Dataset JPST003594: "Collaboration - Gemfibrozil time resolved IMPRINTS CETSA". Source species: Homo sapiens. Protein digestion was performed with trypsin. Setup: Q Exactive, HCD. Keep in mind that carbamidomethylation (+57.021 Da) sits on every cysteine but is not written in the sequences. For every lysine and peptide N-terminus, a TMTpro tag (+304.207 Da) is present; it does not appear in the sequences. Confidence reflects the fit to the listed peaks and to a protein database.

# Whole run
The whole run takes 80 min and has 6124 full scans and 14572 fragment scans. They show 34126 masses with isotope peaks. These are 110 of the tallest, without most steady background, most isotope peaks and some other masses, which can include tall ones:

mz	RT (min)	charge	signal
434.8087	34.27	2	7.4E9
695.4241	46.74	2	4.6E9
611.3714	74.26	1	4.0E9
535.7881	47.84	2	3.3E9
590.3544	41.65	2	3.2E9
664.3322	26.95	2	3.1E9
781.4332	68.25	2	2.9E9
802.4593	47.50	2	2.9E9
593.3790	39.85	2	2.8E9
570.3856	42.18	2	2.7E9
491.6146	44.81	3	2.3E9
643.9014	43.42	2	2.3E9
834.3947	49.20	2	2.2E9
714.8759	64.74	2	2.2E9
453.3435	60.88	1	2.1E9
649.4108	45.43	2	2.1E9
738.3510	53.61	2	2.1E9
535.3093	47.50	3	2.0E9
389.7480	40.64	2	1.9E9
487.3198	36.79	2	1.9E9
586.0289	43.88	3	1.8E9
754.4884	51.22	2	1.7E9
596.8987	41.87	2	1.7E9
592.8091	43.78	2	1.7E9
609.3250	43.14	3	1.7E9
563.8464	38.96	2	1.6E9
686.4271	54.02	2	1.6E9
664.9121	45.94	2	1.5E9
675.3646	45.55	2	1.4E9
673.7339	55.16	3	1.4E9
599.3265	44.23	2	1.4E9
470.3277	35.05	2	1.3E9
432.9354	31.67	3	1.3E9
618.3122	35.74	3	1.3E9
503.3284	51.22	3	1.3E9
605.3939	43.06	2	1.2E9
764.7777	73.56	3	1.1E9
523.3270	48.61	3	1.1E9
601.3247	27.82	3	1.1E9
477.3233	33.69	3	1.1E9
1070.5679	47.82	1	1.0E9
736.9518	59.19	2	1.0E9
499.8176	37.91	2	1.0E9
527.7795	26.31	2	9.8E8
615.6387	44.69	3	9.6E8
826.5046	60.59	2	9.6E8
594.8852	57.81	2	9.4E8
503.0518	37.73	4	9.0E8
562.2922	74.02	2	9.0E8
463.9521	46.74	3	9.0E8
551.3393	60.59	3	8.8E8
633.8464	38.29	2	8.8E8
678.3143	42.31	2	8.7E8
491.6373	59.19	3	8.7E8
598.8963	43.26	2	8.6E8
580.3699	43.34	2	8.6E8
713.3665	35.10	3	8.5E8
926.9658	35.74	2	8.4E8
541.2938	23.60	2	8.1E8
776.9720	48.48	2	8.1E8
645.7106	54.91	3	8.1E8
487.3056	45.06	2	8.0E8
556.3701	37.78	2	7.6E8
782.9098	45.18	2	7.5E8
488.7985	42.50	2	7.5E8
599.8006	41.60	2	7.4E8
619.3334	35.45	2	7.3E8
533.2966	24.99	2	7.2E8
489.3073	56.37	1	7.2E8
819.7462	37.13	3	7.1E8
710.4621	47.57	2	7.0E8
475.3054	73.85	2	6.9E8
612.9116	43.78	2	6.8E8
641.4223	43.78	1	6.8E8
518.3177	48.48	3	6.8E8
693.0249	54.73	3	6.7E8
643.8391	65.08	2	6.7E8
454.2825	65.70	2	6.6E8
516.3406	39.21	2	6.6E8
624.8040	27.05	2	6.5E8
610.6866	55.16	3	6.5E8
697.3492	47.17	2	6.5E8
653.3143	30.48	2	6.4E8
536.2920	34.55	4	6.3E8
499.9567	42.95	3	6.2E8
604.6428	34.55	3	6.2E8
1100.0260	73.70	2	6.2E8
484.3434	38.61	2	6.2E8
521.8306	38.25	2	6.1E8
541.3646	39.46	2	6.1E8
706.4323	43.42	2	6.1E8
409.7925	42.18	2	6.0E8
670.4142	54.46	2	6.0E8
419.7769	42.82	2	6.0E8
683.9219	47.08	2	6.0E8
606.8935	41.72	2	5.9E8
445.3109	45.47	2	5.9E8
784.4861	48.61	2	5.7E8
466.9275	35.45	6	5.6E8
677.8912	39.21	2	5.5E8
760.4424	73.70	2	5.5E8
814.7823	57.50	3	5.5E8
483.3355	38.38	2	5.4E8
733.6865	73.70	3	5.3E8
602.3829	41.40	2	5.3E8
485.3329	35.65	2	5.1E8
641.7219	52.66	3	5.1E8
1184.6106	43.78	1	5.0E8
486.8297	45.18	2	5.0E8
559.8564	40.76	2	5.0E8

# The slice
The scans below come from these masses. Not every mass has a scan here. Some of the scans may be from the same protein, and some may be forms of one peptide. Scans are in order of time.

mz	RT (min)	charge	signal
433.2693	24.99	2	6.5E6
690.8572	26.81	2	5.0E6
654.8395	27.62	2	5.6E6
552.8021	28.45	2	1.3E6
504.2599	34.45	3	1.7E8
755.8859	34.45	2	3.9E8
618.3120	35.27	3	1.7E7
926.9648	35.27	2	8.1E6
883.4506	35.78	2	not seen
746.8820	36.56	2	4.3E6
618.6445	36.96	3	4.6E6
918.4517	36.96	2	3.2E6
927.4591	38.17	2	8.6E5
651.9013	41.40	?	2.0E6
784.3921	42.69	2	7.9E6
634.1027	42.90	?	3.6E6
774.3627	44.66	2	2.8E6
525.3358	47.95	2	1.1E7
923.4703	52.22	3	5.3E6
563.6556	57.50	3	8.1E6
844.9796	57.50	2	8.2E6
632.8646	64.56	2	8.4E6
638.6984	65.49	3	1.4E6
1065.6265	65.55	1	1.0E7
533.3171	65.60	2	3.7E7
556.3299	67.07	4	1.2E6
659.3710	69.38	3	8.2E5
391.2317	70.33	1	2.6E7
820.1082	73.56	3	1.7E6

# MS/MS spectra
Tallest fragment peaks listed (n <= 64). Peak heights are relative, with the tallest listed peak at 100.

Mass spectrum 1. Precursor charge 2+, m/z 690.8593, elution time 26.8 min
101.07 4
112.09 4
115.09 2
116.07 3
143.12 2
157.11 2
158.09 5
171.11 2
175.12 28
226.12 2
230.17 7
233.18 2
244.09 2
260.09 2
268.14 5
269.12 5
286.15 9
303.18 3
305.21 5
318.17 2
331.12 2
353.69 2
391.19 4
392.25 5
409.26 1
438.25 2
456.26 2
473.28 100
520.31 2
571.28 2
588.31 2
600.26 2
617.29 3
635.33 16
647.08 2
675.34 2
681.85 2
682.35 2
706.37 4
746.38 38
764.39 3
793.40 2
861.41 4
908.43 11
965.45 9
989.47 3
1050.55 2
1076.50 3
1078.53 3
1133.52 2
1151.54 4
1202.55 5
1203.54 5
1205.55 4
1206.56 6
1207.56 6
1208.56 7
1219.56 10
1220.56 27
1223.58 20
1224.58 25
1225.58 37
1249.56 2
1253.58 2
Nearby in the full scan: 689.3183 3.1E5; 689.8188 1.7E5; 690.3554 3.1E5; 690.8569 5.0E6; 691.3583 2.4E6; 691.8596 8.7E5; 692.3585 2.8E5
Annotation: 175.12: y1 +R, 303.18: y2 +Q, 473.28: y4 +GL, 588.31: y5 +D, 675.34: y6 +S, 746.38: y7 +A, 861.41: y8 +D, 989.47: y9 +Q, 392.25: b1 +S, 520.31: b2 +Q, 635.33: b3 +D, 706.37: b4 +A, 793.40: b5 +S, 908.43: b6 +D, 965.45: b7 +G, 1078.53: b8 +L, 157.11: y1-H2O, 158.09: y1-NH3, 286.15: y2-NH3, 456.26: y4-NH3, 571.28: y5-NH3, 1050.55: a8, 681.85: precursor-H2O^2+, 682.35: precursor-NH3^2+, 143.12: int(GL-CO), 171.11: int(GL), 244.09: int(QD), 260.09: int(SDG), 331.12: int(ASDG), 101.07: imm. Q, 112.09: imm. R-NH3, 305.21: cleaved tag
Peptide candidates: {"SQDASDGLQR": 0.90}

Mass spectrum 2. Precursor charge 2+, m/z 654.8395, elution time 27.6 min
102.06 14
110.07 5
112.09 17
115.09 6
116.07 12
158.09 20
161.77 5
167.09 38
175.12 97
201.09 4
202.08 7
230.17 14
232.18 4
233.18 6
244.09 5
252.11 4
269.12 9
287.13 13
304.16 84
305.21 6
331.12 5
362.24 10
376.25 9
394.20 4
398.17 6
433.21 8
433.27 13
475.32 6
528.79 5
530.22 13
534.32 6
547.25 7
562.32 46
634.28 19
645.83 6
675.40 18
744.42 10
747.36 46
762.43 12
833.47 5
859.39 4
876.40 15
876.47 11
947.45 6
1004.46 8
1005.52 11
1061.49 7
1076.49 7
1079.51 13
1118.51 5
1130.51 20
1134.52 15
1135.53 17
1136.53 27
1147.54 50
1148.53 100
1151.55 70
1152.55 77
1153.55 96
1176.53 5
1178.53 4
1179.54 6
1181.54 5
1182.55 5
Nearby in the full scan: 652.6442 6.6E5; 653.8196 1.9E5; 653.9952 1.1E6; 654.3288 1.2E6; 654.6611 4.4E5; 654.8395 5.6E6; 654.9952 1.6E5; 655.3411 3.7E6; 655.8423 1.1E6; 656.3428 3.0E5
Annotation: 175.12: y1 +R, 304.16: y2 +E, 433.21: y3 +E, 547.25: y4 +N, 634.28: y5 +S, 747.36: y6 +L, 876.40: y7 +E, 947.45: y8 +A, 362.24: b1 +G, 433.27: b2 +A, 562.32: b3 +E, 675.40: b4 +L, 762.43: b5 +S, 876.47: b6 +N, 1005.52: b7 +E, 158.09: y1-NH3, 287.13: y2-NH3, 530.22: y4-NH3, 859.39: y7-NH3, 744.42: b5-H2O, 534.32: a3, 645.83: precursor-H2O^2+, 331.12: int(SNE), 102.06: imm. E, 112.09: imm. R-NH3, 305.21: cleaved tag
Peptide candidates: {"GAELSNEER": 0.99}

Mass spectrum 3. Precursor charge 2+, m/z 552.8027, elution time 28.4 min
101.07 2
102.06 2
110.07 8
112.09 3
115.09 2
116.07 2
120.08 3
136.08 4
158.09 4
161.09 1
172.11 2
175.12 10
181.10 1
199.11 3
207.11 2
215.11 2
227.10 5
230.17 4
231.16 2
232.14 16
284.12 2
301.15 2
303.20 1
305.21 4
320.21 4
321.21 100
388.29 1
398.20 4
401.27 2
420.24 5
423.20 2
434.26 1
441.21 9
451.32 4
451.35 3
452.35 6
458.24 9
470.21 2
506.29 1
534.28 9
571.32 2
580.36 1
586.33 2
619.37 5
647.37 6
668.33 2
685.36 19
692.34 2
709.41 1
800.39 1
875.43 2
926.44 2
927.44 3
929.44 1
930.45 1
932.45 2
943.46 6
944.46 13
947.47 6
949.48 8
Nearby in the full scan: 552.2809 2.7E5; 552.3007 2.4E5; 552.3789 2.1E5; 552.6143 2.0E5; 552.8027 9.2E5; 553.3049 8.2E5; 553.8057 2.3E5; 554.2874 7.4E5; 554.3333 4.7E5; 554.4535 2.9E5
Annotation: 175.12: y1 +R, 232.14: y2 +G, 458.24: y4 +PE, 571.32: y5 +I, 685.36: y6 +N, 420.24: b1 +D, 534.28: b2 +N, 647.37: b3 +I, 158.09: y1-NH3, 215.11: y2-NH3, 441.21: y4-NH3, 668.33: y6-NH3, 506.29: a2, 619.37: a3, 284.12: int(PEG), 102.06: imm. E, 112.09: imm. R-NH3, 305.21: cleaved tag
Peptide candidates: {"DNIPEGR": 0.98}

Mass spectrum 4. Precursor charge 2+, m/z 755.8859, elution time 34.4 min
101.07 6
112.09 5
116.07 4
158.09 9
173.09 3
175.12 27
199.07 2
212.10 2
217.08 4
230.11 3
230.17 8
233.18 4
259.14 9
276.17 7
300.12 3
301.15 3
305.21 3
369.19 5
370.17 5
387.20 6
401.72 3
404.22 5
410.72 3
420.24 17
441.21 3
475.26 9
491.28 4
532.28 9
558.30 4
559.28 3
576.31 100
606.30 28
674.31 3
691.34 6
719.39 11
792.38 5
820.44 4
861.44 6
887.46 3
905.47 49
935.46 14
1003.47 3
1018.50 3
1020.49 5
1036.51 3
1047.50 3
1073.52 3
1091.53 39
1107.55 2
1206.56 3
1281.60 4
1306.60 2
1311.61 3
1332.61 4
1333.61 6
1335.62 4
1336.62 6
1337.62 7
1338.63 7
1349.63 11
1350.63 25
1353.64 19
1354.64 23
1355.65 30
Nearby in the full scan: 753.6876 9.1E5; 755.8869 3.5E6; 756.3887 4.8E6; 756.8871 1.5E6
Annotation: 175.12: y1 +R, 276.17: y2 +T, 404.22: y3 +Q, 475.26: y4 +A, 576.31: y5 +T, 691.34: y6 +D, 792.38: y7 +T, 905.47: y8 +L, 1020.49: y9 +D, 1091.53: y10 +A, 420.24: b1 +D, 491.28: b2 +A, 606.30: b3 +D, 719.39: b4 +L, 820.44: b5 +T, 935.46: b6 +D, 1036.51: b7 +T, 1107.55: b8 +A, 158.09: y1-NH3, 259.14: y2-NH3, 387.20: y3-NH3, 558.30: y5-H2O, 559.28: y5-NH3, 674.31: y6-NH3, 887.46: y8-H2O, 1003.47: y9-NH3, 1073.52: y10-H2O, 1018.50: b7-H2O, 173.09: int(TA), 199.07: int(TD-H2O), 212.10: int(QT-H2O), 217.08: int(TD), 230.11: int(QT), 301.15: int(TAQ), 101.07: imm. Q, 112.09: imm. R-NH3, 305.21: cleaved tag
Peptide candidates: {"DADLTDTAQTR": 0.99}

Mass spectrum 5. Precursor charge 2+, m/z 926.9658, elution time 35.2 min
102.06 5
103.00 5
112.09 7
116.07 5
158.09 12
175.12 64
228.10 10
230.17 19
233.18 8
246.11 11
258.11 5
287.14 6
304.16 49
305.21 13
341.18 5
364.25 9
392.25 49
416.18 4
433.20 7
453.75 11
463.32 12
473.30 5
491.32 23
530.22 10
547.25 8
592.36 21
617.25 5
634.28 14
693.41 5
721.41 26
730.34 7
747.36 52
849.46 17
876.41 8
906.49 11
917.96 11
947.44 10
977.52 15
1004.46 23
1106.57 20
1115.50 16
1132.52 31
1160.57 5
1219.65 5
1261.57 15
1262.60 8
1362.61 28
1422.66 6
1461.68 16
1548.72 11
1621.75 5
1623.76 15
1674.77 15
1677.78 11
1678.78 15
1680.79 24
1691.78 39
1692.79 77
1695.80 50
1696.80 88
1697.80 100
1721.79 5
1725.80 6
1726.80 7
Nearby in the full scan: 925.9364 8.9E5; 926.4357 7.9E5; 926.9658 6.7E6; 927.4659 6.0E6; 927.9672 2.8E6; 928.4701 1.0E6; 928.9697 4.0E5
Relative to scan 2, the neutral mass is about 544.25 Da heavier. Shared peaks include scan 2's y1, y2, y3, y4, y5, y6, y7 and y8. Shifted by that mass: that scan's b1 to 906.49 (b6 here), b2 to 977.52 (b7 here), b3 to 1106.57 (b8 here), b4 to 1219.65 (b9 here).
Annotation: 175.12: y1 +R, 304.16: y2 +E, 433.20: y3 +E, 547.25: y4 +N, 634.28: y5 +S, 747.36: y6 +L, 876.41: y7 +E, 947.44: y8 +A, 1004.46: y9 +G, 1132.52: y10 +Q, 1261.57: y11 +E, 1362.61: y12 +T, 1461.68: y13 +V, 392.25: b1 +S, 491.32: b2 +V, 592.36: b3 +T, 721.41: b4 +E, 849.46: b5 +Q, 906.49: b6 +G, 977.52: b7 +A, 1106.57: b8 +E, 1219.65: b9 +L, 158.09: y1-NH3, 287.14: y2-NH3, 416.18: y3-NH3, 530.22: y4-NH3, 617.25: y5-NH3, 730.34: y6-NH3, 1115.50: y10-NH3, 473.30: b2-H2O, 364.25: a1, 463.32: a2, 693.41: a4, 917.96: precursor-H2O^2+, 258.11: int(EQ), 102.06: imm. E, 112.09: imm. R-NH3, 305.21: cleaved tag
Peptide candidates: {"SVTEQGAELSNEER": 0.99}

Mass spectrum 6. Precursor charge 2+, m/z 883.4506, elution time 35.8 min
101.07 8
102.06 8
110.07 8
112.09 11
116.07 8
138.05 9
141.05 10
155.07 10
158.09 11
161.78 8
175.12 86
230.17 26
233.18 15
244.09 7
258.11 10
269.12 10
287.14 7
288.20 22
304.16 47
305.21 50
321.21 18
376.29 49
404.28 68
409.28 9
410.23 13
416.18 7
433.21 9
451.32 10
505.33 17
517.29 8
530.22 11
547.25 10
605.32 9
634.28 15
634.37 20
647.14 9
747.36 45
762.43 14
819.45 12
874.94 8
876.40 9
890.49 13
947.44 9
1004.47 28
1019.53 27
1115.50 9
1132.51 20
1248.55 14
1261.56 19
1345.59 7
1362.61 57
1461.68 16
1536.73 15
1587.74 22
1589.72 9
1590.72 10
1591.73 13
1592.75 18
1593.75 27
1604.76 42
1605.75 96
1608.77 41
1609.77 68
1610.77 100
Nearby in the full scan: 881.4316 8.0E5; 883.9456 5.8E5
Relative to scan 5, the neutral mass is about 87.03 Da lighter. The peaks in common include that scan's y4, y5, y6, y7, y8, y9, y11 and y12. Shifted by that mass: that scan's b2 to 404.28 (b1 here), b3 to 505.33 (b2 here), b4 to 634.37 (b3 here), b5 to 762.43 (b4 here), b6 to 819.45 (b5 here).
Annotation: 175.12: y1 +R, 304.16: y2 +E, 433.21: y3 +E, 547.25: y4 +N, 634.28: y5 +S, 747.36: y6 +L, 876.40: y7 +E, 947.44: y8 +A, 1004.47: y9 +G, 1261.56: y11 +EQ, 1362.61: y12 +T, 404.28: b1 +V, 505.33: b2 +T, 634.37: b3 +E, 762.43: b4 +Q, 819.45: b5 +G, 890.49: b6 +A, 1019.53: b7 +E, 158.09: y1-NH3, 287.14: y2-NH3, 416.18: y3-NH3, 530.22: y4-NH3, 1115.50: y10-NH3, 1345.59: y12-NH3, 376.29: a1, 874.94: precursor-NH3^2+, 244.09: int(NE), 258.11: int(EQ), 101.07: imm. Q, 102.06: imm. E, 112.09: imm. R-NH3, 305.21: cleaved tag
Peptide candidates: {"VTEQGAELSNEER": 0.99}

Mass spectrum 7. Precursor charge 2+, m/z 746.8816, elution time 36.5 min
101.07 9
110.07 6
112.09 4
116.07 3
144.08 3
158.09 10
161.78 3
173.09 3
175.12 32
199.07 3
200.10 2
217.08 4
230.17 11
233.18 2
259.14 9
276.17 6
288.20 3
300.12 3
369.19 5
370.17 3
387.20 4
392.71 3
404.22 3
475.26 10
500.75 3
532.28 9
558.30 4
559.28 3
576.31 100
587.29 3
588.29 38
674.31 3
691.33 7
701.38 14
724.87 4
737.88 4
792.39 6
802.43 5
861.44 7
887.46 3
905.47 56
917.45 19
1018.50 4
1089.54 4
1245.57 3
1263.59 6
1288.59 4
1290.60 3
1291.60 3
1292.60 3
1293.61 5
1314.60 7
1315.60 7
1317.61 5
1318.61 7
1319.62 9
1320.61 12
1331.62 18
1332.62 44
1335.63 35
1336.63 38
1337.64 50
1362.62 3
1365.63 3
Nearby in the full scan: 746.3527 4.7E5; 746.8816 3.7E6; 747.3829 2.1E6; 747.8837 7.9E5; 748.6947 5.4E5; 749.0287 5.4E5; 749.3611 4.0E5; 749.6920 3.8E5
Annotation: 175.12: y1 +R, 276.17: y2 +T, 404.22: y3 +Q, 475.26: y4 +A, 576.31: y5 +T, 691.33: y6 +D, 792.39: y7 +T, 905.47: y8 +L, 588.29: b3 +D[Dehydrated]AD, 701.38: b4 +L, 802.43: b5 +T, 917.45: b6 +D, 1018.50: b7 +T, 1089.54: b8 +A, 158.09: y1-NH3, 259.14: y2-NH3, 387.20: y3-NH3, 558.30: y5-H2O, 559.28: y5-NH3, 674.31: y6-NH3, 887.46: y8-H2O, 737.88: precursor-H2O^2+, 173.09: int(TA), 199.07: int(TD-H2O), 200.10: int(AQ), 217.08: int(TD), 101.07: imm. Q, 112.09: imm. R-NH3
Peptide candidates: {"D[Dehydrated]ADLTDTAQTR": 0.45, "DAD[Dehydrated]LTDTAQTR": 0.45}
Same sequence; the site is what is uncertain.

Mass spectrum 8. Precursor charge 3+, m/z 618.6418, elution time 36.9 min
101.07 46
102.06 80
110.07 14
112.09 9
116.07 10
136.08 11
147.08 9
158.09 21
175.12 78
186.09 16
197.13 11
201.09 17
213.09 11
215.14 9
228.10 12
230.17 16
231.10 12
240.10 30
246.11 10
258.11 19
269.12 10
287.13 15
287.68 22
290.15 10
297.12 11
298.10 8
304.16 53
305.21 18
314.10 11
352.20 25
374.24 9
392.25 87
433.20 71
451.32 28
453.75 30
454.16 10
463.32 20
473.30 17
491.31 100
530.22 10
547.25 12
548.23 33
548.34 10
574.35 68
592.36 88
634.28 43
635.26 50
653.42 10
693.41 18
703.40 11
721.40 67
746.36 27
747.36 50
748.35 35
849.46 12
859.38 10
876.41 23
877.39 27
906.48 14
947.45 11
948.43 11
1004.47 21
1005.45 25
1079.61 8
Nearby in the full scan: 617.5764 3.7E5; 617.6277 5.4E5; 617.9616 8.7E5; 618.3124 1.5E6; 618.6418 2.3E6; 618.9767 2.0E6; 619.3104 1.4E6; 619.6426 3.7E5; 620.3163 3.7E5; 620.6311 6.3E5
Against scan 5, this peptide measures about 0.99 Da heavier. Shared peaks include scan 5's b2, b3, b4, b5, b6, y1, y2 and y3. Shifted by that mass: scan 5's y4 to 548.23, y5 to 635.26, y6 to 748.35, y7 to 877.39, y8 to 948.43.
Annotation: 175.12: y1 +R, 304.16: y2 +E, 433.20: y3 +E, 548.23: y4 +N[Deamidated], 635.26: y5 +S, 748.35: y6 +L, 877.39: y7 +E, 948.43: y8 +A, 1005.45: y9 +G, 392.25: b1 +S, 491.31: b2 +V, 592.36: b3 +T, 721.40: b4 +E, 849.46: b5 +Q, 906.48: b6 +G, 158.09: y1-NH3, 287.13: y2-NH3, 530.22: y4-H2O, 859.38: y7-H2O, 473.30: b2-H2O, 574.35: b3-H2O, 703.40: b4-H2O, 463.32: a2, 693.41: a4, 186.09: int(QG), 201.09: int(AE), 213.09: int(TE-H2O), 231.10: int(TE), 240.10: int(EQ-H2O), 258.11: int(EQ), 101.07: imm. Q, 102.06: imm. E, 112.09: imm. R-NH3, 305.21: cleaved tag
Peptide candidates: {"SVTEQGAELSN[Deamidated]EER": 0.75, "SVTEQGAELSNEER isolated at M+1": 0.20}
A deamidated peptide is hard to tell from a heavier isotope of the unmodified one.

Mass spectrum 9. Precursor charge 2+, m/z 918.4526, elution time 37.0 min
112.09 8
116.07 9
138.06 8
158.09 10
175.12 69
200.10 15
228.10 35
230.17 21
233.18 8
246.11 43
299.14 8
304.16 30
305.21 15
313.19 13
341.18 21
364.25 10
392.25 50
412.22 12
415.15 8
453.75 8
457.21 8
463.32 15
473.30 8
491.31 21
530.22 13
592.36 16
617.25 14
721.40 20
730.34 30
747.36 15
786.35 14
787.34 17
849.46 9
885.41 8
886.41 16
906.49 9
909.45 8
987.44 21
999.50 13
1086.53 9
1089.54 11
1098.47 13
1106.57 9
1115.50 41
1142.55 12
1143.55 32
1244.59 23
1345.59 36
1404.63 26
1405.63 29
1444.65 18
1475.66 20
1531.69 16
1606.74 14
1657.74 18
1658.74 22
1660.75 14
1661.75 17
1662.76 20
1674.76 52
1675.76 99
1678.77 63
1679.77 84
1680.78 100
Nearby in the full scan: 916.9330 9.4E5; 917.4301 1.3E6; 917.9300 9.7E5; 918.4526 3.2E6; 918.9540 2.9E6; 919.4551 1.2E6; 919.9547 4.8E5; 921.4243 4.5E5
Against scan 5, the neutral mass is about 17.03 Da lighter. Recurring here: scan 5's b2, b3, b4, b5, b6, b8, y1 and y2. Shifted by that mass: that scan's y4 to 530.22, y5 to 617.25, y6 to 730.34, y9 to 987.44, y10 to 1115.50.
Annotation: 175.12: y1 +R, 304.16: y2 +E, 530.22: y4 +N[Ammonia-loss]E, 617.25: y5 +S, 730.34: y6 +L, 987.44: y9 +GAE, 1115.50: y10 +Q, 1345.59: y12 +TE, 1444.65: y13 +V, 392.25: b1 +S, 491.31: b2 +V, 592.36: b3 +T, 721.40: b4 +E, 849.46: b5 +Q, 906.49: b6 +G, 1106.57: b8 +AE, 158.09: y1-NH3, 1098.47: y10-NH3, 473.30: b2-H2O, 1089.54: b8-NH3, 364.25: a1, 463.32: a2, 909.45: precursor-H2O^2+, 112.09: imm. R-NH3, 305.21: cleaved tag
Peptide candidates: {"SVTEQGAELSN[Ammonia-loss]EER": 0.70, "something else": 0.30}

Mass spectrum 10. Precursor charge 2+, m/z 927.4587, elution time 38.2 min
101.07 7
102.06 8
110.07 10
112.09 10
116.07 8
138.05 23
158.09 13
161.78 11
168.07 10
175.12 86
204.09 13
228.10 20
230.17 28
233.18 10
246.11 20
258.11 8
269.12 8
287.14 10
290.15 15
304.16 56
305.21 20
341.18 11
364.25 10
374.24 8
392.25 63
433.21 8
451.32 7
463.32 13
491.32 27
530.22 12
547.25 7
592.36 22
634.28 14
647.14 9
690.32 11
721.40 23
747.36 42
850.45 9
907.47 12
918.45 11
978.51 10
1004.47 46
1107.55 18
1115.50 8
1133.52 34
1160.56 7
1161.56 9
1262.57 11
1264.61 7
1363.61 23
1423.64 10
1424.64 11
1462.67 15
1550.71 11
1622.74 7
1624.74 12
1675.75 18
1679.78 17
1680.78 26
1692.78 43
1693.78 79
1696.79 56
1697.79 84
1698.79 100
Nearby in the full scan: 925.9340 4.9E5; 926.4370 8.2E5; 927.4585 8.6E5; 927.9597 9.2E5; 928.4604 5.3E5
Compared with scan 5, this peptide measures about 0.99 Da heavier. Shared peaks include that scan's b4, y1, y2, y3, y4, y5, y6 and y9. Moved by the same mass: that scan's b5 to 850.45, b6 to 907.47, b7 to 978.51, b8 to 1107.55, y10 to 1133.52.
Annotation: 175.12: y1 +R, 304.16: y2 +E, 433.21: y3 +E, 547.25: y4 +N, 634.28: y5 +S, 747.36: y6 +L, 1004.47: y9 +GAE, 1133.52: y10 +Q[Deamidated], 1363.61: y12 +TE, 1462.67: y13 +V, 392.25: b1 +S, 491.32: b2 +V, 592.36: b3 +T, 721.40: b4 +E, 850.45: b5 +Q[Deamidated], 907.47: b6 +G, 978.51: b7 +A, 1107.55: b8 +E, 1679.78: b13, 158.09: y1-NH3, 287.14: y2-NH3, 530.22: y4-NH3, 1115.50: y10-H2O, 364.25: a1, 463.32: a2, 918.45: precursor-H2O^2+, 258.11: int(Q[Deamidated]GA), 102.06: imm. E, 112.09: imm. R-NH3, 305.21: cleaved tag, 1680.78: b13 M+1
Peptide candidates: {"SVTEQ[Deamidated]GAELSNEER": 0.99}

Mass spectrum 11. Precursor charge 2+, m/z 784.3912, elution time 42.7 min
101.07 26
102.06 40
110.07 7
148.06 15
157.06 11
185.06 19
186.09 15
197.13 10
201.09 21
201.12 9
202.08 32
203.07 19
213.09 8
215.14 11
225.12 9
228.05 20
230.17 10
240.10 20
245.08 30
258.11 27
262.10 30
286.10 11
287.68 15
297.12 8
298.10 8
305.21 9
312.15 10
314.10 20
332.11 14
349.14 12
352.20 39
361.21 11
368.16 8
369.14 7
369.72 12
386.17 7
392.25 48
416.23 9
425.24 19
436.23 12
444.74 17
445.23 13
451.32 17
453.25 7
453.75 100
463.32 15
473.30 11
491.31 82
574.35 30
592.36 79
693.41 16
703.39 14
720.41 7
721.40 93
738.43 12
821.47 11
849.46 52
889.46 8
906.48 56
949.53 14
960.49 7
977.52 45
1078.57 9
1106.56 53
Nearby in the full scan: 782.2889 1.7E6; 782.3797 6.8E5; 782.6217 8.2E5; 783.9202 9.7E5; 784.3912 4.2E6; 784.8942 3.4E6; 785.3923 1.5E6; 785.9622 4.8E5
Against scan 5, the neutral mass is about 285.15 Da lighter. The peaks in common include that scan's b1, b2, b3, b4, b5, b6, b7 and b8. Shifted by that mass: scan 5's y3 to 148.06 (y1 here), y4 to 262.10 (y2 here), y5 to 349.14 (y3 here).
Annotation: 148.06: y1 +E, 262.10: y2 +N, 349.14: y3 +S, 392.25: b1 +S, 491.31: b2 +V, 592.36: b3 +T, 721.40: b4 +E, 849.46: b5 +Q, 906.48: b6 +G, 977.52: b7 +A, 1106.56: b8 +E, 245.08: y2-NH3, 332.11: y3-NH3, 473.30: b2-H2O, 574.35: b3-H2O, 703.39: b4-H2O, 889.46: b6-NH3, 960.49: b7-NH3, 463.32: a2, 693.41: a4, 821.47: a5, 949.53: a7, 1078.57: a8, 186.09: int(QG), 201.09: int(AE), 201.12: int(VT), 202.08: int(SN), 240.10: int(EQ-H2O), 258.11: int(EQ), 386.17: int(EQGA), 101.07: imm. Q, 102.06: imm. E, 305.21: cleaved tag
Peptide candidates: {"SVTEQGAELSNE": 0.99}

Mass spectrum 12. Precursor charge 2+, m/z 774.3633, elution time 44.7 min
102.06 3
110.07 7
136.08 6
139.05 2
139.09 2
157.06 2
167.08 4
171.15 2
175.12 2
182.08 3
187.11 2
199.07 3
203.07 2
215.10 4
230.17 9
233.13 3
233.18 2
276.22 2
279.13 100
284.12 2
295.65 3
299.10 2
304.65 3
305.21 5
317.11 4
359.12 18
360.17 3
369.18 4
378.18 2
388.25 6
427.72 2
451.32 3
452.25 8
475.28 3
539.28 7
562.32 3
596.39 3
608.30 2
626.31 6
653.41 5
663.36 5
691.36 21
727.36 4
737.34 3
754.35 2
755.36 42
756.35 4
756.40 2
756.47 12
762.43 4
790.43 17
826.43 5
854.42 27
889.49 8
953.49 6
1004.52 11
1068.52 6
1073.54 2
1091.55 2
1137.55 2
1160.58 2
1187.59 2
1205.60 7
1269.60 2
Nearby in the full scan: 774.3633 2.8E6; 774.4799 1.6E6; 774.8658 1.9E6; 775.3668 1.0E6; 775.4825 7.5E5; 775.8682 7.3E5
Annotation: 182.08: y1 +Y, 279.13: y2 +P, 452.25: b1 +M[Oxidation], 539.28: b2 +S, 626.31: b3 +S, 755.36: b4 +E, 854.42: b5 +V, 953.49: b6 +V, 1068.52: b7 +D, 1269.60: b9 +SN, 475.28: b2-CH4SO, 562.32: b3-CH4SO, 608.30: b3-H2O, 691.36: b4-CH4SO, 737.34: b4-H2O, 790.43: b5-CH4SO, 889.49: b6-CH4SO, 1004.52: b7-CH4SO, 1091.55: b8-CH4SO, 1137.55: b8-H2O, 1205.60: b9-CH4SO, 727.36: a4, 826.43: a5, 187.11: int(VD-CO), 203.07: int(DS), 215.10: int(VD), 102.06: imm. E, 136.08: imm. Y, 305.21: cleaved tag
Peptide candidates: {"M[Oxidation]SSEVVDSNPY": 0.99}

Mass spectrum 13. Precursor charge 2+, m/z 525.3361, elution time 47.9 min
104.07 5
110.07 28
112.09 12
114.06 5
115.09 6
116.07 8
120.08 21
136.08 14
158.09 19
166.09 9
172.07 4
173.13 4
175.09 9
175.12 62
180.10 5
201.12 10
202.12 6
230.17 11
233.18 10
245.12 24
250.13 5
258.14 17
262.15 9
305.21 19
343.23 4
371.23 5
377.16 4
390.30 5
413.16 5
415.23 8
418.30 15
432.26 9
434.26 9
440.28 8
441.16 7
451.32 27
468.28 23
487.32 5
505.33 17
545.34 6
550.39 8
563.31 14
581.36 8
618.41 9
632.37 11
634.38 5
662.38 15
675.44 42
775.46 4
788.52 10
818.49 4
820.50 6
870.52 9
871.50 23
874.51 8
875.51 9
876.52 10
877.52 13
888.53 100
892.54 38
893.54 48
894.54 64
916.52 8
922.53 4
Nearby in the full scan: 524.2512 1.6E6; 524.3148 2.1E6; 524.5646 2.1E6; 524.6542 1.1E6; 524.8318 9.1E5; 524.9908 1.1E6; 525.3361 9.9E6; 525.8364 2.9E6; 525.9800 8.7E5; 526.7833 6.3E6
Annotation: 175.12: y1 +R, 262.15: y2 +S, 432.26: y4 +GL, 545.34: y5 +L, 632.37: y6 +S, 418.30: b1 +L, 505.33: b2 +S, 618.41: b3 +L, 675.44: b4 +G, 788.52: b5 +L, 158.09: y1-NH3, 245.12: y2-NH3, 415.23: y4-NH3, 487.32: b2-H2O, 390.30: a1, 258.14: int(SLG), 371.23: int(SLGL), 112.09: imm. R-NH3, 305.21: cleaved tag
Peptide candidates: {"LSLGLSR": 0.50, "ISLGISR": 0.50}
The sequence fits with Ile and with Leu.

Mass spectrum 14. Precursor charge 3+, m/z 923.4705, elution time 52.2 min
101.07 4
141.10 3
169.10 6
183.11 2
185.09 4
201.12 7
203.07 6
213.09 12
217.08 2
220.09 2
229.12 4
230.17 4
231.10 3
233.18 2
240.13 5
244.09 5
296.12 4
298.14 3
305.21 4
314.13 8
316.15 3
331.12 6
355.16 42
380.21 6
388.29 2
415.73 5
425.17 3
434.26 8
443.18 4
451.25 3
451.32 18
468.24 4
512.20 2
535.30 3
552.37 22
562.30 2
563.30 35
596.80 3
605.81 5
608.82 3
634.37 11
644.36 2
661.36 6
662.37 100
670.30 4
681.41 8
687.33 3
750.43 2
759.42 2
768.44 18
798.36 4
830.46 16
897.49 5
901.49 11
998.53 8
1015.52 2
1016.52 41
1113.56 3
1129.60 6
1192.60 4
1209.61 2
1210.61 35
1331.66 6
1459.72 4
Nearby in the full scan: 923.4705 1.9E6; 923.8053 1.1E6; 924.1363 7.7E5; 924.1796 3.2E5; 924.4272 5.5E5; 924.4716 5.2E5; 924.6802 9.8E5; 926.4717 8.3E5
Annotation: 451.32: y1 +K, 552.37: y2 +T, 681.41: y3 +E, 768.44: y4 +S, 897.49: y5 +E, 998.53: y6 +T, 1113.56: y7 +D, 1210.61: y8 +P, 605.81: y8^2+, 434.26: b1 +E, 563.30: b2 +E, 662.37: b3 +V, 759.42: b4 +P, 830.46: b5 +A, 901.49: b6 +A, 1016.52: b7 +D, 1129.60: b8 +L, 1331.66: b10 +SD, 1459.72: b11 +Q, 750.43: y4-H2O, 1192.60: y8-H2O, 596.80: y8-H2O^2+, 644.36: b3-H2O, 535.30: a2, 634.37: a3, 141.10: int(PA-CO), 169.10: int(PA), 183.11: int(LS-H2O), 185.09: int(PD-CO), 201.12: int(LS), 203.07: int(SD), 213.09: int(PD), 217.08: int(DT), 229.12: int(EV), 231.10: int(TE), 240.13: int(PAA), 244.09: int(DQ), 296.12: int(PDT-H2O), 298.14: int(DLS-H2O), 314.13: int(PDT), 316.15: int(DLS), 331.12: int(SDQ), 355.16: int(PAAD), 443.18: int(PDTE), 468.24: int(PAADL), 101.07: imm. Q, 305.21: cleaved tag
Peptide candidates: {"EEVPAADLSDQVPDTESETK": 0.99}

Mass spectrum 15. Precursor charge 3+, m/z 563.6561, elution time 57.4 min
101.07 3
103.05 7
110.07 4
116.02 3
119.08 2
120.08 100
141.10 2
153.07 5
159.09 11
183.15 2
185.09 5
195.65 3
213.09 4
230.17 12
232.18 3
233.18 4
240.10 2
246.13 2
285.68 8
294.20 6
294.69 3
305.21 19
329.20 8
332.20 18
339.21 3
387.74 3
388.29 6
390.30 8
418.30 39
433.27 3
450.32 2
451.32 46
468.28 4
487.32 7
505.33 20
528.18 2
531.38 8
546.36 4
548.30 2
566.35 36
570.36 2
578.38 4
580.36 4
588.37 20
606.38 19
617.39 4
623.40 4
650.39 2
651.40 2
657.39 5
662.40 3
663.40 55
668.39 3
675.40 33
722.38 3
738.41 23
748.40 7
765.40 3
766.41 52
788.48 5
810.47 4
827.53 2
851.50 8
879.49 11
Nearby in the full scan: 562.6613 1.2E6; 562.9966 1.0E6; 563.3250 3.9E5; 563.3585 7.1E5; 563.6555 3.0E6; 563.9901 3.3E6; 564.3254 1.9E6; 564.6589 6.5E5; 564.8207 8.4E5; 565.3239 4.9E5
Annotation: 451.32: y1 +K, 566.35: y2 +D, 663.40: y3 +P, 332.20: y3^2+, 810.47: y4 +F, 418.30: b1 +L, 505.33: b2 +S, 606.38: b3 +T, 766.41: b4 +C, 879.49: b5 +I, 487.32: b2-H2O, 588.37: b3-H2O, 748.40: b4-H2O, 390.30: a1, 578.38: a3, 738.41: a4, 851.50: a5, 185.09: int(PD-CO), 213.09: int(PD), 120.08: imm. F, 305.21: cleaved tag
Peptide candidates: {"LSTCIFPDK": 0.99}

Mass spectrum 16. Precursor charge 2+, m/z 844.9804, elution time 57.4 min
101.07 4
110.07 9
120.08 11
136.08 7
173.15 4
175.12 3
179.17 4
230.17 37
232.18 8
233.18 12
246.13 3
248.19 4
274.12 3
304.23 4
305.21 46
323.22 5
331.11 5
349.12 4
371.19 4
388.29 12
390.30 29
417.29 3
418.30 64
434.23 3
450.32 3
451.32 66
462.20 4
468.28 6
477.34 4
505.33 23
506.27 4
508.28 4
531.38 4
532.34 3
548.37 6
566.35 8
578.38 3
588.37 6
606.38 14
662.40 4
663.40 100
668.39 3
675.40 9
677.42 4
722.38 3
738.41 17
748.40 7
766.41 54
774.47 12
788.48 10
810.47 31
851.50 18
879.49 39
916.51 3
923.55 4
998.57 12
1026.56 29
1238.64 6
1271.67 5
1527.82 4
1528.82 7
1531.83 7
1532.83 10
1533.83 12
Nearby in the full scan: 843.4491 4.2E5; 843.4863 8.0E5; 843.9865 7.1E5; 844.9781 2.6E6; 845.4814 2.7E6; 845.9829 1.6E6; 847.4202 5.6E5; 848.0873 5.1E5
The same neutral mass as scan 15, at another charge and at about the same time. The peaks in common include that scan's b2, b3, b4, b5, y1, y2, y3 and y4.
Annotation: 451.32: y1 +K, 566.35: y2 +D, 663.40: y3 +P, 810.47: y4 +F, 923.55: y5 +I, 1271.67: y8 +STC, 418.30: b1 +L, 505.33: b2 +S, 606.38: b3 +T, 766.41: b4 +C, 879.49: b5 +I, 1026.56: b6 +F, 1238.64: b8 +PD, 588.37: b3-H2O, 748.40: b4-H2O, 390.30: a1, 477.34: a2, 578.38: a3, 738.41: a4, 851.50: a5, 998.57: a6, 246.13: int(CI-CO), 274.12: int(CI), 331.11: int(STC-H2O), 349.12: int(STC), 462.20: int(STCI), 120.08: imm. F, 305.21: cleaved tag
Peptide candidates: {"LSTCIFPDK": 0.99}

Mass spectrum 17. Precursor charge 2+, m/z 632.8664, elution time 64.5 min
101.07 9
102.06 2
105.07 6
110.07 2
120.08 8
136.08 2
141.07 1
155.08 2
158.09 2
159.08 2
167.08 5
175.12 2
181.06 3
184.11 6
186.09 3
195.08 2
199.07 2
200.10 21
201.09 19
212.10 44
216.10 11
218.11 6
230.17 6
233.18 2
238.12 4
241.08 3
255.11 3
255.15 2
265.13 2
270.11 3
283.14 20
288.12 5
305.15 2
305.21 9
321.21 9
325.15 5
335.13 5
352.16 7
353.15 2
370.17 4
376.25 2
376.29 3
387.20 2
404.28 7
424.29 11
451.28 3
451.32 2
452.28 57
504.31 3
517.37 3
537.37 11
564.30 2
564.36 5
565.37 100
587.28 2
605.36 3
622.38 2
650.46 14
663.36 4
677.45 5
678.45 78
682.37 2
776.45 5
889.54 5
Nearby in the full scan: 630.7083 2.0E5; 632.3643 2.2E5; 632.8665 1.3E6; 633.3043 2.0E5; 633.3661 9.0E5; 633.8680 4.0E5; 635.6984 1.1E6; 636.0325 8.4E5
Annotation: 218.11: y2 +QA, 305.15: y3 +S, 587.28: y6 +PNA, 452.28: b1 +F, 565.37: b2 +L, 678.45: b3 +I, 889.54: b5 +PN, 200.10: y2-H2O, 201.09: y2-NH3, 288.12: y3-NH3, 424.29: a1, 537.37: a2, 650.46: a3, 141.07: int(AS-H2O), 158.09: int(NA-CO), 159.08: int(AS), 184.11: int(PN-CO), 186.09: int(NA), 212.10: int(PN), 216.10: int(SQ), 283.14: int(PNA), 370.17: int(PNAS), 101.07: imm. Q, 120.08: imm. F, 305.21: cleaved tag
Peptide candidates: {"FLIPNASQA": 0.98}

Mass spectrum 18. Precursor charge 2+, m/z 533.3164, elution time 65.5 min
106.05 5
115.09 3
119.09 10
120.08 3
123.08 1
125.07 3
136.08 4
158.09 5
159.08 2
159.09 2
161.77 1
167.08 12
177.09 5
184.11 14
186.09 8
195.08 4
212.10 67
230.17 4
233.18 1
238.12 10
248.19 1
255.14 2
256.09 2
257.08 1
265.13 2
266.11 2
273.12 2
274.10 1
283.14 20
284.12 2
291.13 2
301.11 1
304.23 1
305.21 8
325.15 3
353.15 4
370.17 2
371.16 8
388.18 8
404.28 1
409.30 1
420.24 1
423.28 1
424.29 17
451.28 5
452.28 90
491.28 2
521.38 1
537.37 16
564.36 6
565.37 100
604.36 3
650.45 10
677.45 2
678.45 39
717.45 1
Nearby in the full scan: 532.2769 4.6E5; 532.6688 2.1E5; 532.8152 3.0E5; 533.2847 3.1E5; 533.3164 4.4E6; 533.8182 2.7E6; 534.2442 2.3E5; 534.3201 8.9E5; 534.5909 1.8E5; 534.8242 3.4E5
Compared with scan 17, this peptide measures about 199.10 Da lighter. Shared peaks include scan 17's b1, b2 and b3. Moved by the same mass: that scan's y3 to 106.05 (y1 here), y6 to 388.18 (y4 here).
Annotation: 106.05: y1 +S, 177.09: y2 +A, 291.13: y3 +N, 388.18: y4 +P, 452.28: b1 +F, 565.37: b2 +L, 678.45: b3 +I, 159.08: y2-H2O, 273.12: y3-H2O, 274.10: y3-NH3, 370.17: y4-H2O, 371.16: y4-NH3, 424.29: a1, 537.37: a2, 650.45: a3, 158.09: int(NA-CO), 184.11: int(PN-CO), 186.09: int(NA), 212.10: int(PN), 283.14: int(PNA), 120.08: imm. F, 305.21: cleaved tag
Peptide candidates: {"FLIPNAS": 0.99}

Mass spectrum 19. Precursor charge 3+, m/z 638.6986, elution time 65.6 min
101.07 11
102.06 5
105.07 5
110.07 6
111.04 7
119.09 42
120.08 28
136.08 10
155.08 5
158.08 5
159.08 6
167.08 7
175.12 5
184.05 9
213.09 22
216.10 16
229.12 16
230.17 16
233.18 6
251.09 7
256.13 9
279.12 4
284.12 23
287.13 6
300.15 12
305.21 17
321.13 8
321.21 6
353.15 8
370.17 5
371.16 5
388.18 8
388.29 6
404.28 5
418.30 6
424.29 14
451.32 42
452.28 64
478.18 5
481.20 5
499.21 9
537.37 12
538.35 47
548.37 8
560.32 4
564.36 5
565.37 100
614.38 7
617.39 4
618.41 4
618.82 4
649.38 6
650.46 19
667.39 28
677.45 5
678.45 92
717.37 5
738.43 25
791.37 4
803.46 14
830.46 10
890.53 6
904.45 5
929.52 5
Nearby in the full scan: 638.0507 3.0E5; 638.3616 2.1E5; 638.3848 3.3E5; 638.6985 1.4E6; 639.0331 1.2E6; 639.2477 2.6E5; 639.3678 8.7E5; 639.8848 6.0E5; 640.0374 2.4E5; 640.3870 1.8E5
Against scan 17, the neutral mass is about 649.36 Da heavier. Recurring here: scan 17's b1, b2 and b3.
Annotation: 451.32: y1 +K, 538.35: y2 +S, 667.39: y3 +E, 738.43: y4 +A, 618.82: y9^2+, 452.28: b1 +F, 565.37: b2 +L, 678.45: b3 +I, 890.53: b5 +PN[Deamidated], 649.38: y3-H2O, 424.29: a1, 537.37: a2, 650.46: a3, 159.08: int(AS), 213.09: int(PN[Deamidated]), 216.10: int(SQ), 284.12: int(PN[Deamidated]A), 287.13: int(ASQ), 371.16: int(PN[Deamidated]AS), 499.21: int(PN[Deamidated]ASQ), 101.07: imm. Q, 102.06: imm. E, 120.08: imm. F, 305.21: cleaved tag
Peptide candidates: {"FLIPN[Deamidated]ASQAESK": 0.95}

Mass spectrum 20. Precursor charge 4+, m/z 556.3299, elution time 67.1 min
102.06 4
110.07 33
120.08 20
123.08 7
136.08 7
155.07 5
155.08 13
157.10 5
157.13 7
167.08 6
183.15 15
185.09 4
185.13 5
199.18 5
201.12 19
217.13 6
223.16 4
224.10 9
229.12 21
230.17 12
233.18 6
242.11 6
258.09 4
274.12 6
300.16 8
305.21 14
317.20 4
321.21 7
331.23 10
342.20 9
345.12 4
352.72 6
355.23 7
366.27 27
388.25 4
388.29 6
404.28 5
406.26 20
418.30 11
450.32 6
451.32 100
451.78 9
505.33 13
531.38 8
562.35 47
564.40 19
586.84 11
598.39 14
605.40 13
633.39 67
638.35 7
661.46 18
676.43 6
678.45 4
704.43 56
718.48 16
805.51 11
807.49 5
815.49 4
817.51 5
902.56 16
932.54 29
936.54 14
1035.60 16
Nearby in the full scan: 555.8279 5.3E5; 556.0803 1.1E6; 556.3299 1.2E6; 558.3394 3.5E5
Annotation: 451.32: y1 +K, 564.40: y2 +I, 661.46: y3 +P, 331.23: y3^2+, 718.48: y4 +G, 805.51: y5 +S, 902.56: y6 +P, 451.78: y6^2+, 406.26: b1 +T, 505.33: b2 +V, 562.35: b3 +G, 633.39: b4 +A, 704.43: b5 +A, 817.51: b6 +L, 932.54: b7 +D, 605.40: a4, 676.43: a5, 155.08: int(GP), 157.10: int(VG), 157.13: int(AL-CO), 167.08: int(PS-H2O), 185.09: int(PS), 185.13: int(AL), 201.12: int(LD-CO), 224.10: int(PSG-H2O), 229.12: int(LD), 242.11: int(PSG), 258.09: int(CP), 274.12: int(LC), 300.16: int(ALD), 342.20: int(LDI), 345.12: int(CPS), 305.21: cleaved tag
Peptide candidates: {"TVGAALDILCPSGPIK isolated at M+2": 0.99}

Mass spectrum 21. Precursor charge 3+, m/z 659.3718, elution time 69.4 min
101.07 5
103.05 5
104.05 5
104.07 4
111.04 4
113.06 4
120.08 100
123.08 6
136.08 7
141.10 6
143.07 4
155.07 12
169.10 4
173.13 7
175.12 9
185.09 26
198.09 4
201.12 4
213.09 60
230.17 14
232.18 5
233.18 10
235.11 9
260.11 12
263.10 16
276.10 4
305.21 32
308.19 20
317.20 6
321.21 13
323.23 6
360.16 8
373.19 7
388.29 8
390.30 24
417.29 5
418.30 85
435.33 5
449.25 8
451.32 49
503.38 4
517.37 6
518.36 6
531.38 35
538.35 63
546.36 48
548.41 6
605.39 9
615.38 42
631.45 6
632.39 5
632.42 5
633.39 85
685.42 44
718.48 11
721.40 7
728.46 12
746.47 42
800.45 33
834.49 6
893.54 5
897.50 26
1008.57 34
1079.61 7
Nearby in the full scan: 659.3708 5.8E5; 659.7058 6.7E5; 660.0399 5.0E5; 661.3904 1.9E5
Annotation: 451.32: y1 +K, 538.35: y2 +S, 685.42: y3 +F, 800.45: y4 +D, 897.50: y5 +P, 449.25: y5^2+, 418.30: b1 +L, 546.36: b2 +Q, 633.39: b3 +S, 746.47: b4 +L, 893.54: b5 +F, 1008.57: b6 +D, 1079.61: b7 +A, 615.38: b3-H2O, 728.46: b4-H2O, 390.30: a1, 518.36: a2, 605.39: a3, 718.48: a4, 141.10: int(AP-CO), 169.10: int(AP), 173.13: int(SL-CO), 185.09: int(PD-CO), 201.12: int(SL), 213.09: int(PD), 235.11: int(FS), 263.10: int(FD), 360.16: int(PDF), 101.07: imm. Q, 120.08: imm. F, 305.21: cleaved tag
Peptide candidates: {"LQSLFDAPDFSK": 0.99}

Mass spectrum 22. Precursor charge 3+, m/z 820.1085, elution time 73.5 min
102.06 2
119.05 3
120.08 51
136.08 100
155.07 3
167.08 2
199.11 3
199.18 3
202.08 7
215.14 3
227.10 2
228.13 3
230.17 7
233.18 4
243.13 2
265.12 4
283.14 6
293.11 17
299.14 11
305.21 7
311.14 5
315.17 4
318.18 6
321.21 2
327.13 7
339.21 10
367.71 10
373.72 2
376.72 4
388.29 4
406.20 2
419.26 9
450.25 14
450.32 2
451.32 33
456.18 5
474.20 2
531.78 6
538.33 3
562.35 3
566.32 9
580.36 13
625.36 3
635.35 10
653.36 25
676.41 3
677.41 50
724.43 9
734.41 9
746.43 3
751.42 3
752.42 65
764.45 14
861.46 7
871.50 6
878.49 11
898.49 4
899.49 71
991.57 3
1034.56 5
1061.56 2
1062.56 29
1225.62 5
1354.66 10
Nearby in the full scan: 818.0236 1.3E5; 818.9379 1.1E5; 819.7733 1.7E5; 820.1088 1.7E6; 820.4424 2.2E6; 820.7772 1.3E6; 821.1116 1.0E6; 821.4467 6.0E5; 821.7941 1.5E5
Annotation: 451.32: y1 +K, 580.36: y2 +E, 677.41: y3 +P, 339.21: y3^2+, 764.45: y4 +S, 878.49: y5 +N, 991.57: y6 +L, 419.26: b1 +N, 566.32: b2 +F, 653.36: b3 +S, 752.42: b4 +V, 899.49: b5 +F, 1062.56: b6 +Y, 1225.62: b7 +Y, 1354.66: b8 +E, 562.35: y2-H2O, 746.43: y4-H2O, 373.72: y4-H2O^2+, 861.46: y5-NH3, 635.35: b3-H2O, 734.41: b4-H2O, 538.33: a2, 625.36: a3, 724.43: a4, 871.50: a5, 1034.56: a6, 199.11: int(PE-CO), 202.08: int(NS), 215.14: int(EI-CO), 227.10: int(PE), 228.13: int(LN), 243.13: int(EI), 265.12: int(YE-CO), 283.14: int(FY-CO), 293.11: int(YE), 299.14: int(YY-CO), 311.14: int(FY), 315.17: int(LNS), 327.13: int(YY), 406.20: int(YEI), 456.18: int(YYE), 474.20: int(FYY), 102.06: imm. E, 120.08: imm. F, 136.08: imm. Y, 305.21: cleaved tag
Peptide candidates: {"NFSVFYYEILNSPEK": 0.99}

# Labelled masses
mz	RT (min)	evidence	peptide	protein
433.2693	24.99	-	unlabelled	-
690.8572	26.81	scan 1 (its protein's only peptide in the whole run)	SQDASDGLQR	PROCR (rests on one peptide)
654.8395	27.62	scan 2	GAELSNEER	YWHAZ (or a close relative)
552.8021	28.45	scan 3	DNIPEGR	C3 of Bos taurus, a contaminant
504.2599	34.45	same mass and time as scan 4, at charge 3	DADLTDTAQTR	GFUS
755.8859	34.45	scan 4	DADLTDTAQTR	GFUS
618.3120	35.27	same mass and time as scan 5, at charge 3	SVTEQGAELSNEER	YWHAZ
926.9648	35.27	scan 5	SVTEQGAELSNEER	YWHAZ
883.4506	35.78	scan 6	VTEQGAELSNEER	YWHAZ (or a close relative)
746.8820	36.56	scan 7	D[Dehydrated]ADLTDTAQTR (site uncertain)	GFUS
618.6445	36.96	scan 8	SVTEQGAELSN[Deamidated]EER (uncertain)	YWHAZ
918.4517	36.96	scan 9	SVTEQGAELSN[Ammonia-loss]EER (uncertain)	YWHAZ, if the peptide is right
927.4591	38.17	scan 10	SVTEQ[Deamidated]GAELSNEER	YWHAZ
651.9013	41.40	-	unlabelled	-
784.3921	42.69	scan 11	SVTEQGAELSNE	YWHAZ
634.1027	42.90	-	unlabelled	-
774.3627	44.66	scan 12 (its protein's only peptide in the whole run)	M[Oxidation]SSEVVDSNPY	UBA5 (rests on one peptide)
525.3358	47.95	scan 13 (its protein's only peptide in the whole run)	LSLGLSR (I or L uncertain)	PDLIM7 (or a close relative) (rests on one peptide)
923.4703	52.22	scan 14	EEVPAADLSDQVPDTESETK	C3 of Bos taurus, a contaminant
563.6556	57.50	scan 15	LSTCIFPDK	GFUS
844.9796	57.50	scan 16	LSTCIFPDK	GFUS
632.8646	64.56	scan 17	FLIPNASQA	YWHAZ
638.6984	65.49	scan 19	FLIPN[Deamidated]ASQAESK	YWHAZ
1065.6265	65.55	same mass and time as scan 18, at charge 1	FLIPNAS	YWHAZ
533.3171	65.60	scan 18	FLIPNAS	YWHAZ
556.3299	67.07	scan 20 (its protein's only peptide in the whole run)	TVGAALDILCPSGPIK isolated at M+2	GLB1 (rests on one peptide)
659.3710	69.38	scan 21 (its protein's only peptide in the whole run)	LQSLFDAPDFSK	SERPINF1 of Bos taurus, a contaminant (rests on one peptide)
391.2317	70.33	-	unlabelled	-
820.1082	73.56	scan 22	NFSVFYYEILNSPEK	YWHAZ (or a close relative)

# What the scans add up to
- Scans 2, 5, 6, 8, 10, 11, 17, 18, 19 and 22: 8 peptides of 14-3-3 protein zeta/delta (YWHAZ, P63104). These scans cover residues 28-41, 104-115 and 173-187 of its 245 residues. 3 of the peptides could also come from a close relative. Scan 9 may belong here too.
- Scans 3 and 14: 2 peptides of Complement C3 (C3, Q2UVX4, Bos taurus), a common contaminant. These scans cover residues 427-433 and 959-978 of its 1661 residues.
- Scans 4, 7, 15 and 16: 2 peptides of GDP-L-fucose synthase (GFUS, Q13630). These scans cover residues 45-55 and 113-121 of its 321 residues.